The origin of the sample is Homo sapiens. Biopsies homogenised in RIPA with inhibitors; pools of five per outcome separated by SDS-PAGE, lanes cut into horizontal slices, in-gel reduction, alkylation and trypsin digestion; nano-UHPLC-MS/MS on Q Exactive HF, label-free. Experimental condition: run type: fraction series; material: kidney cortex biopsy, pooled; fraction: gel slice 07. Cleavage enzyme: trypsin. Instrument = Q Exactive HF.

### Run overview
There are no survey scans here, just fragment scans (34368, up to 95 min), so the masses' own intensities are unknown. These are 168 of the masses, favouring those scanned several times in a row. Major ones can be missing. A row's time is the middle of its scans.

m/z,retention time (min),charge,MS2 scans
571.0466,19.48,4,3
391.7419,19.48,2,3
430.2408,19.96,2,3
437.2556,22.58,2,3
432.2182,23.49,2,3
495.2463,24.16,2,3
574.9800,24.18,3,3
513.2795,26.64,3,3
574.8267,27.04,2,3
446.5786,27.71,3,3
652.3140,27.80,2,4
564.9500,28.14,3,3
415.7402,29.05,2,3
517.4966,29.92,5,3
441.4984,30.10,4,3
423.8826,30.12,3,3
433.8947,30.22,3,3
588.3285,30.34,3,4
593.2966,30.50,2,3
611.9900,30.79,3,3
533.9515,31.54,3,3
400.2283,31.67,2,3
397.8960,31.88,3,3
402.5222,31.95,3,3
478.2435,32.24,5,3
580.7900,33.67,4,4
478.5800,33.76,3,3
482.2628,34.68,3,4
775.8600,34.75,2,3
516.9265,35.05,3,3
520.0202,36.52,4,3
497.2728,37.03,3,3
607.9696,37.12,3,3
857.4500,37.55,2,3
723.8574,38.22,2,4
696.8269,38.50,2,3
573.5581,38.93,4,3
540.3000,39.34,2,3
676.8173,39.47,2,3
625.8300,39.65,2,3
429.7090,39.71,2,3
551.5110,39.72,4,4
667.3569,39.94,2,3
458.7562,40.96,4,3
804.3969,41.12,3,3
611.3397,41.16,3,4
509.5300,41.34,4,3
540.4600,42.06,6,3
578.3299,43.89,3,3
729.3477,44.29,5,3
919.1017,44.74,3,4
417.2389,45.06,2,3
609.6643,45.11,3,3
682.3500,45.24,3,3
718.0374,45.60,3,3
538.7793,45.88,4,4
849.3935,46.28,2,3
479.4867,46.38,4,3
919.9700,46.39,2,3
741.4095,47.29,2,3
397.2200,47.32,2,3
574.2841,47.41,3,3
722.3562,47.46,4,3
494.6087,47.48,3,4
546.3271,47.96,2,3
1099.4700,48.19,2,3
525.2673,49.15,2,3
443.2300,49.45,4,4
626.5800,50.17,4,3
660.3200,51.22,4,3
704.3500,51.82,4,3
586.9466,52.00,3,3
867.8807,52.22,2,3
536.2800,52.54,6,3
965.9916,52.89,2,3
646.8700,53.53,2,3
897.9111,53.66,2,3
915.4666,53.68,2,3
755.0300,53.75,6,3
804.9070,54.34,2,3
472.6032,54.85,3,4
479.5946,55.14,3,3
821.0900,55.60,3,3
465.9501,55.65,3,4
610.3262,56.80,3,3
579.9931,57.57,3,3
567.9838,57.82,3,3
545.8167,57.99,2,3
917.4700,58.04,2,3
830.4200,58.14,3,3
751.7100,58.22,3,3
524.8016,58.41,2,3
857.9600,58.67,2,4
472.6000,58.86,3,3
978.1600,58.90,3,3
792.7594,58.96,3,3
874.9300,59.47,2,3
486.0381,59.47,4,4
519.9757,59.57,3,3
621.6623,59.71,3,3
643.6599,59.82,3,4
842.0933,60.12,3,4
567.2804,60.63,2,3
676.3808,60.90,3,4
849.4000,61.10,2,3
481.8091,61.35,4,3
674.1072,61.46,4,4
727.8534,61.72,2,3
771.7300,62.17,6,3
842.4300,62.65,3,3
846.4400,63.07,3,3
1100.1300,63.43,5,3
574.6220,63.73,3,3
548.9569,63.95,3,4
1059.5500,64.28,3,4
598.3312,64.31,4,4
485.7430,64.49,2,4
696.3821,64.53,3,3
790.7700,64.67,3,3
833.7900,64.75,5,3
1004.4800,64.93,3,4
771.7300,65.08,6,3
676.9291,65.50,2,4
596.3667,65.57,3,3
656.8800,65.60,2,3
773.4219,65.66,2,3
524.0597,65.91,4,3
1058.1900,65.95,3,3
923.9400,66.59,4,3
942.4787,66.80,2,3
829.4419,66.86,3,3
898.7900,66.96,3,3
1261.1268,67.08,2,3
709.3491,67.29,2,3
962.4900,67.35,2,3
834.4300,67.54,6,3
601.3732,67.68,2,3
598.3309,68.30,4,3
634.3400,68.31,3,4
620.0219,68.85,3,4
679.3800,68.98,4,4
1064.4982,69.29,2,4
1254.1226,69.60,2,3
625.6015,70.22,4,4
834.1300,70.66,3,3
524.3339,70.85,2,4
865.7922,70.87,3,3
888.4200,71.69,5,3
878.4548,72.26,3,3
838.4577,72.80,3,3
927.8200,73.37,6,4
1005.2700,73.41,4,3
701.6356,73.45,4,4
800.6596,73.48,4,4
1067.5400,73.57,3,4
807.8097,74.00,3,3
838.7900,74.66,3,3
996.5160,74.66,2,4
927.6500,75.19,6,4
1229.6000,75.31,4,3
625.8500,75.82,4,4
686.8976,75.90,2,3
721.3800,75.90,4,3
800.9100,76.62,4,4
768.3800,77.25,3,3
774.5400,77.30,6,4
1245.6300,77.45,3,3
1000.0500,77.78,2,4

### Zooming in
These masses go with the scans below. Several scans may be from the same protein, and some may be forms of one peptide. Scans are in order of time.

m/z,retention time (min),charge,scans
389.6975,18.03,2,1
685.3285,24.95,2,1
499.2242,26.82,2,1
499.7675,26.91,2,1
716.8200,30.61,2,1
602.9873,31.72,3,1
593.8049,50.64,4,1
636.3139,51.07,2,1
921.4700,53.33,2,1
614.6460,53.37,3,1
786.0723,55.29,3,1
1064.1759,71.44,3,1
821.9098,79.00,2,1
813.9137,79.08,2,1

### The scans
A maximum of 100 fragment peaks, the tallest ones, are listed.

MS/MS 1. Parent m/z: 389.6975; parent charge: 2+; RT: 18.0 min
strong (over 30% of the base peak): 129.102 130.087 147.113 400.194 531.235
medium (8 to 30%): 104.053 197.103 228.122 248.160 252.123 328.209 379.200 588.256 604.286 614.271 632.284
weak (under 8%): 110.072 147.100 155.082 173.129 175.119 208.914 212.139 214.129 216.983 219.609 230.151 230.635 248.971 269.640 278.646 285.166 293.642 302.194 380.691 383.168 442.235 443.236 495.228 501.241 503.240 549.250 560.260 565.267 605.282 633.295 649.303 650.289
Peptide: GRADMTK (very high, 99%)
Fragment ions: 104.053 (imm(M)), 129.102 (y1-H2O), 130.087 (y1-NH3), 147.113 (y1), 197.103 (b2-NH3), 214.129 (b2), 230.151 (y2-H2O), 248.160 (y2), 285.166 (b3), 379.200 (y3), 380.691 (precursor-H2O(2+)), 383.168 (b4-NH3), 400.194 (b4), 503.240 (a5), 531.235 (b5), 565.267 (y5), 604.286 (a6), 614.271 (b6-H2O), 632.284 (b6)

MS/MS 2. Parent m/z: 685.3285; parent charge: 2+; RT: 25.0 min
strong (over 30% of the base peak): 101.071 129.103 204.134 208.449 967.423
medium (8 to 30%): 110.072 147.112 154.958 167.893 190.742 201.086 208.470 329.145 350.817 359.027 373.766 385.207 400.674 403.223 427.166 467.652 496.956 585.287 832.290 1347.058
Peptide: AEQFYRGDAQGK (high, 90%)
Fragment ions: 101.071 (imm(Q)), 129.103 (y1-H2O), 147.112 (y1), 201.086 (b2), 204.134 (y2), 329.145 (b3), 585.287 (y10(2+)), 967.423 (b8)

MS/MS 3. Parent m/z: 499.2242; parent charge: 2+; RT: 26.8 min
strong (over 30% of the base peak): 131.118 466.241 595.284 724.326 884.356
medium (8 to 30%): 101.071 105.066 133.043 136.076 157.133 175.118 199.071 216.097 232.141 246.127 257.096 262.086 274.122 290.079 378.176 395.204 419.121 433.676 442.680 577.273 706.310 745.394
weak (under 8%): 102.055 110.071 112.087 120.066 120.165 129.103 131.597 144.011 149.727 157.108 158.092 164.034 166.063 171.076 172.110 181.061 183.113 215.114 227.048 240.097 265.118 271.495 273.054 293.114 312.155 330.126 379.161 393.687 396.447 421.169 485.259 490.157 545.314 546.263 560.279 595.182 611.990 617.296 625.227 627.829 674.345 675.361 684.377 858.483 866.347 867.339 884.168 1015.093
Peptide: IC[Carbamidomethyl]EEAYGR (very high, 99%)
Fragment ions: 102.055 (imm(E)), 112.087 (imm(R-NH3)), 133.043 (imm(C(cam))), 136.076 (imm(Y)), 157.108 (y1-H2O), 158.092 (y1-NH3), 175.118 (y1), 215.114 (y2-NH3), 232.141 (y2), 246.127 (a2), 262.086 (internal-C[Carbamidomethyl]E-CO), 274.122 (b2), 290.079 (internal-C[Carbamidomethyl]E), 378.176 (y3-NH3), 395.204 (y3), 419.121 (internal-C[Carbamidomethyl]EE), 421.169 (internal-EAYG), 433.676 (y7-H2O(2+)), 442.680 (y7(2+)), 466.241 (y4), 490.157 (internal-C[Carbamidomethyl]EEA), 577.273 (y5-H2O), 595.284 (y5), 706.310 (y6-H2O), 724.326 (y6), 866.347 (y7-H2O), 884.356 (y7)

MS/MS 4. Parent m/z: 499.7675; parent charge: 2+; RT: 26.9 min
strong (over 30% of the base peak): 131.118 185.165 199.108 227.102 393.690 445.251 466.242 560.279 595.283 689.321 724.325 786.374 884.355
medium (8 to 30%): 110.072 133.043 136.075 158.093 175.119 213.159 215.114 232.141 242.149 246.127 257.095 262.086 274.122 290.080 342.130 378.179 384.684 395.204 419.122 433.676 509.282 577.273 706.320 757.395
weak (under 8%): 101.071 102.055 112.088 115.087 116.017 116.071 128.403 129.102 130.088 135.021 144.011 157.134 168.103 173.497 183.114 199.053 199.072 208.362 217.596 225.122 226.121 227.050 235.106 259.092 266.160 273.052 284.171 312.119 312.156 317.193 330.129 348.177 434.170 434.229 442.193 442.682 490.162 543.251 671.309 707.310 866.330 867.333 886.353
Peptide: VIPEDGAAAR (very high, 99%)
Fragment ions: 102.055 (imm(E)), 112.088 (imm(R-NH3)), 158.093 (y1-NH3), 175.119 (y1), 185.165 (a2), 199.108 (internal-PE-CO), 213.159 (b2), 227.102 (internal-PE), 317.193 (y3), 342.130 (internal-PED), 384.684 (y8-H2O(2+)), 393.690 (y8(2+)), 445.251 (y5), 543.251 (y6-NH3), 560.279 (y6), 671.309 (y7-H2O), 689.321 (y7), 786.374 (y8)
Probable second peptide in the scan: IC[Carbamidomethyl]EEAYGR (2+), giving 232.141 (y2), 274.122 (b2), 395.204 (y3), 466.242 (y4), 595.283 (y5), 724.325 (y6), 884.355 (y7)

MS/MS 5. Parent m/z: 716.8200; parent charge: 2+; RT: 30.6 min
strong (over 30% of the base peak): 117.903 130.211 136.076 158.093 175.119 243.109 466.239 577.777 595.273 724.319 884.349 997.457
Peptide: YDRIC[Carbamidomethyl]EEAYGR via the M+1 peak (very high, 99%)
Fragment ions: 136.076 (imm(Y)), 158.093 (y1-NH3), 175.119 (y1), 466.239 (y4), 595.273 (y5), 724.319 (y6), 884.349 (y7), 997.457 (y8)

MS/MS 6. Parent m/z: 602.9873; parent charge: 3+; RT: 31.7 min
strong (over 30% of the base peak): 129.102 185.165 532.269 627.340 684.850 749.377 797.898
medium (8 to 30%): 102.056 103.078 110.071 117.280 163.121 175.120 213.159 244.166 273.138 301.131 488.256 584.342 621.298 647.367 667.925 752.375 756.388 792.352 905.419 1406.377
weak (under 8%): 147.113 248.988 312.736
Compared with scan 4, this peptide measures about 808.42 Da heavier. Recurring here: that scan's b2 and y1. Shifted by that mass, divided by the ion's charge: that scan's y8(2+) to 797.898 (y15(2+) here).
Peptide: VIPEDGAAARAPEQVQR (high, 90%)
Fragment ions: 102.056 (imm(E)), 175.120 (y1), 185.165 (a2), 213.159 (b2), 532.269 (y15(3+)), 627.340 (y12(2+)), 684.850 (y13(2+)), 749.377 (y14(2+)), 756.388 (y6), 797.898 (y15(2+))

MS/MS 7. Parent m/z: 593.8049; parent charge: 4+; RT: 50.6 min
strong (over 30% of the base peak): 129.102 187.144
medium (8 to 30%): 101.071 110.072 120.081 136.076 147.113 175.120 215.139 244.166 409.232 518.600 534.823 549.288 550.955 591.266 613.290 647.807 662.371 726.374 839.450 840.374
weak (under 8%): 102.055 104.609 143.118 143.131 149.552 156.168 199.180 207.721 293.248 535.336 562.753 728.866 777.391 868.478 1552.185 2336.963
Peptide: TIIDKSSEM[Oxidation]GIENVILGM[Oxidation]PHR (high, 90%)
Fragment ions: 102.055 (imm(E)), 110.072 (imm(H)), 175.120 (y1), 187.144 (a2), 215.139 (b2), 409.232 (y3), 549.288 (y5-CH4SO), 613.290 (y5), 662.371 (y6-CH4SO), 726.374 (y6), 839.450 (y7)

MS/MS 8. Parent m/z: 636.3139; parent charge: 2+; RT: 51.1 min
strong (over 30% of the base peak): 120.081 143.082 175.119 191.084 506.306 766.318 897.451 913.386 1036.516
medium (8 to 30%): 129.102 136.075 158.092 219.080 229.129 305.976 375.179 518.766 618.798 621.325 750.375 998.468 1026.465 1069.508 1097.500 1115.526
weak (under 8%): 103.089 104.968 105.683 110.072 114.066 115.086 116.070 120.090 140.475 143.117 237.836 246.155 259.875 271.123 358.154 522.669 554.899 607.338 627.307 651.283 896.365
Peptide: SMRFEDFLAR (very high, 99%)
Fragment ions: 120.081 (imm(F)), 158.092 (y1-NH3), 175.119 (y1), 191.084 (a2), 219.080 (b2), 229.129 (y2-NH3), 246.155 (y2), 358.154 (b3-NH3), 375.179 (b3), 506.306 (y4), 518.766 (y8-NH3(2+)), 621.325 (y5), 627.307 (precursor-H2O(2+)), 651.283 (b5), 750.375 (y6), 766.318 (b6), 896.365 (b7-NH3), 897.451 (y7), 913.386 (b7), 998.468 (a8), 1026.465 (b8), 1036.516 (y8-NH3), 1069.508 (a9), 1097.500 (b9)

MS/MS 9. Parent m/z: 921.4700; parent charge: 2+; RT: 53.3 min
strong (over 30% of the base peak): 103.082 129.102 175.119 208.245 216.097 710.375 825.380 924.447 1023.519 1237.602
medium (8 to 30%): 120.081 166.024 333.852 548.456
Peptide: NTFNKDVVVDLVC[Carbamidomethyl]YR (high, 90%)
Fragment ions: 120.081 (imm(F)), 175.119 (y1), 216.097 (b2), 710.375 (y5), 825.380 (y6), 924.447 (y7), 1023.519 (y8), 1237.602 (y10)

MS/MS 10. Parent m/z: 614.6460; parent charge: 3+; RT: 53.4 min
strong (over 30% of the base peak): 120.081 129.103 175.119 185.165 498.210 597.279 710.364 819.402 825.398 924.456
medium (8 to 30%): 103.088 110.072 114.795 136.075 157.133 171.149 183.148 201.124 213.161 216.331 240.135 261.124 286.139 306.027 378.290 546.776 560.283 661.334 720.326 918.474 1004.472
The same neutral mass as scan 9, at another charge and at about the same time. The peaks in common include scan 9's y1, y5, y6 and y7.
Peptide: NTFNKDVVVDLVC[Carbamidomethyl]YR (very high, 99%)
Fragment ions: 120.081 (imm(F)), 136.075 (imm(Y)), 175.119 (y1), 185.165 (internal-LV-CO), 213.161 (internal-LV), 498.210 (y3), 597.279 (y4), 710.364 (y5), 720.326 (b6), 819.402 (b7), 825.398 (y6), 918.474 (b8), 924.456 (y7)

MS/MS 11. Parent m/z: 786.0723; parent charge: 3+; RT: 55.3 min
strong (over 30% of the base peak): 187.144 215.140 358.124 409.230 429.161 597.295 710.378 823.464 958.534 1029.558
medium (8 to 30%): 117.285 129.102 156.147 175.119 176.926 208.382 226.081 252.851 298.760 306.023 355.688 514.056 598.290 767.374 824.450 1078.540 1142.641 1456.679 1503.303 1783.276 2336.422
Compared with scan 7, the neutral mass is about 16.00 Da lighter. The peaks in common include that scan's b2, y1 and y3. Moved by the same mass: scan 7's y5 to 597.295, y6 to 710.378, y7 to 823.464.
Peptide: TIIDKSSEM[Oxidation]GIENVILGMPHR (high, 90%)
Fragment ions: 175.119 (y1), 187.144 (a2), 215.140 (b2), 355.688 (y6(2+)), 409.230 (y3), 597.295 (y5), 710.378 (y6), 767.374 (b14(2+)), 823.464 (y7)

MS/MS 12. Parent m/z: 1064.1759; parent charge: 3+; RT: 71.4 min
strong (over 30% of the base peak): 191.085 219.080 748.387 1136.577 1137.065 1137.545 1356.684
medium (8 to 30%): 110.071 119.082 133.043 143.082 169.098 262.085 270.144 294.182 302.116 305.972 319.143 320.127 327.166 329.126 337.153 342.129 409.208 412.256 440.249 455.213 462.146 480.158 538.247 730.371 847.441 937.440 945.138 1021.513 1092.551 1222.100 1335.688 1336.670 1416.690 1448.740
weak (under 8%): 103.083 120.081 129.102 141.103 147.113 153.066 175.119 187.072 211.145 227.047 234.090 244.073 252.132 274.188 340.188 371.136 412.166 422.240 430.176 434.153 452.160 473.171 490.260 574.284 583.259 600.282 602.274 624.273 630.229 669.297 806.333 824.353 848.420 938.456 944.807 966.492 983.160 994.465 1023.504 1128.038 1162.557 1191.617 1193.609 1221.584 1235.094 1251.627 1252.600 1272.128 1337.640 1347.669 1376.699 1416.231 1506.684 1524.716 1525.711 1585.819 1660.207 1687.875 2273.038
Peptide: SMTC[Carbamidomethyl]PATGIPEDMLTHIGSVASSVPLEDFK (very high, 99%)
Fragment ions: 110.071 (imm(H)), 120.081 (imm(F)), 129.102 (y1-H2O), 133.043 (imm(C(cam))), 141.103 (internal-PA-CO), 147.113 (y1), 169.098 (internal-PA), 191.085 (a2), 211.145 (internal-IP), 219.080 (b2), 234.090 (internal-TC[Carbamidomethyl]-CO), 244.073 (internal-TC[Carbamidomethyl]-H2O), 252.132 (internal-PAT-H2O), 262.085 (internal-TC[Carbamidomethyl]), 270.144 (internal-PAT), 294.182 (y2), 302.116 (b3-H2O), 320.127 (b3), 327.166 (internal-PATG), 329.126 (internal-C[Carbamidomethyl]PA), 340.188 (internal-IPE), 342.129 (internal-PED), 409.208 (y3), 430.176 (internal-TC[Carbamidomethyl]PA), 440.249 (internal-PATGI), 452.160 (a4), 455.213 (internal-IPED), 462.146 (b4-H2O), 473.171 (internal-PEDM), 480.158 (b4), 538.247 (y4), 630.229 (b6-H2O), 730.371 (y6-H2O), 748.387 (y6), 806.333 (b8), 847.441 (y7), 1021.513 (y9), 1023.504 (y19(2+)), 1092.551 (y10), 1128.038 (y21-NH3(2+)), 1136.577 (y21(2+)), 1191.617 (y11), 1272.128 (y24(2+)), 1335.688 (y13), 1347.669 (y26-NH3(2+)), 1448.740 (y14), 1585.819 (y15)

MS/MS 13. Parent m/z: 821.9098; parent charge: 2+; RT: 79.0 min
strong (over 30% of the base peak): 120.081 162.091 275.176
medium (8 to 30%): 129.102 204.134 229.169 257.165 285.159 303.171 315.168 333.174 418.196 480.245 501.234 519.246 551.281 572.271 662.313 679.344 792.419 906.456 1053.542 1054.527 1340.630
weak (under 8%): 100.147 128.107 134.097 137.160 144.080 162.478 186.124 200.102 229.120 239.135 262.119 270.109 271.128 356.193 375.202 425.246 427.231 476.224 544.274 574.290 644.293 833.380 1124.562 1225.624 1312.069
Peptide: [Acetyl]-FLDTAFNLQAFEGK (high, 85%)
Fragment ions: 120.081 (imm(F)), 129.102 (y1-H2O), 162.091 (a1), 186.124 (y2-H2O), 200.102 (internal-QA), 204.134 (y2), 262.119 (internal-FN), 275.176 (a2), 285.159 (b2-H2O), 303.171 (b2), 315.168 (y3-H2O), 333.174 (y3), 356.193 (internal-NLQ), 375.202 (internal-FNL), 418.196 (b3), 427.231 (internal-NLQA), 480.245 (y4), 501.234 (b4-H2O), 519.246 (b4), 551.281 (y5), 572.271 (b5-H2O), 662.313 (y6-NH3), 679.344 (y6), 792.419 (y7), 833.380 (b7-H2O), 906.456 (y8), 1053.542 (y9), 1124.562 (y10), 1225.624 (y11), 1340.630 (y12)

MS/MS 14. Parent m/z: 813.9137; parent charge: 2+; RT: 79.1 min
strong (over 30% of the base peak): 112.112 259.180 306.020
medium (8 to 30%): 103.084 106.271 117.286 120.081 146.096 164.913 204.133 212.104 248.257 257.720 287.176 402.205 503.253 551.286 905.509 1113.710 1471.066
Peptide: [Delta:H(2)C(2)]-FLDTAFNLQAFEGK (low, 40%)
Fragment ions: 120.081 (imm(F)), 146.096 (a1), 204.133 (y2), 259.180 (a2), 287.176 (b2), 402.205 (b3), 503.253 (b4), 551.286 (y5)

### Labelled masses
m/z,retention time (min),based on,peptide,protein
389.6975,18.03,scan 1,GRADMTK,OGDHL
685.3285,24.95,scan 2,AEQFYRGDAQGK,OGDHL
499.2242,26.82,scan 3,IC[Carbamidomethyl]EEAYGR,OGDHL
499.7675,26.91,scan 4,VIPEDGAAAR,OGDHL
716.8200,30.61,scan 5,YDRIC[Carbamidomethyl]EEAYGR via the M+1 peak,OGDHL
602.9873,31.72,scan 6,VIPEDGAAARAPEQVQR,OGDHL
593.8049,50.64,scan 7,TIIDKSSEM[Oxidation]GIENVILGM[Oxidation]PHR,OGDHL
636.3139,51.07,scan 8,SMRFEDFLAR,OGDHL
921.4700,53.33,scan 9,NTFNKDVVVDLVC[Carbamidomethyl]YR,OGDHL
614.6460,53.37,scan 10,NTFNKDVVVDLVC[Carbamidomethyl]YR,OGDHL
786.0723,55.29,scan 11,TIIDKSSEM[Oxidation]GIENVILGMPHR,OGDHL
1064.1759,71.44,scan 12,SMTC[Carbamidomethyl]PATGIPEDMLTHIGSVASSVPLEDFK,OGDHL
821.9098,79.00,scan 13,[Acetyl]-FLDTAFNLQAFEGK,OGDHL
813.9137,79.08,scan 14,[Delta:H(2)C(2)]-FLDTAFNLQAFEGK (only a guess),"OGDHL, if the peptide is right"

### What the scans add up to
- Scans 1, 2, 3, 4, 5, 6, 7, 8, 9, 10, 11, 12 and 13: 11 peptides of 2-oxoglutarate dehydrogenase-like, mitochondrial (OGDHL, Q9ULD0). These scans cover residues 248-257, 279-299, 377-388, 482-496, 549-559, 588-617, 628-634, 870-886 and 995-1008 of its 1010 residues. Scan 14 may belong here too.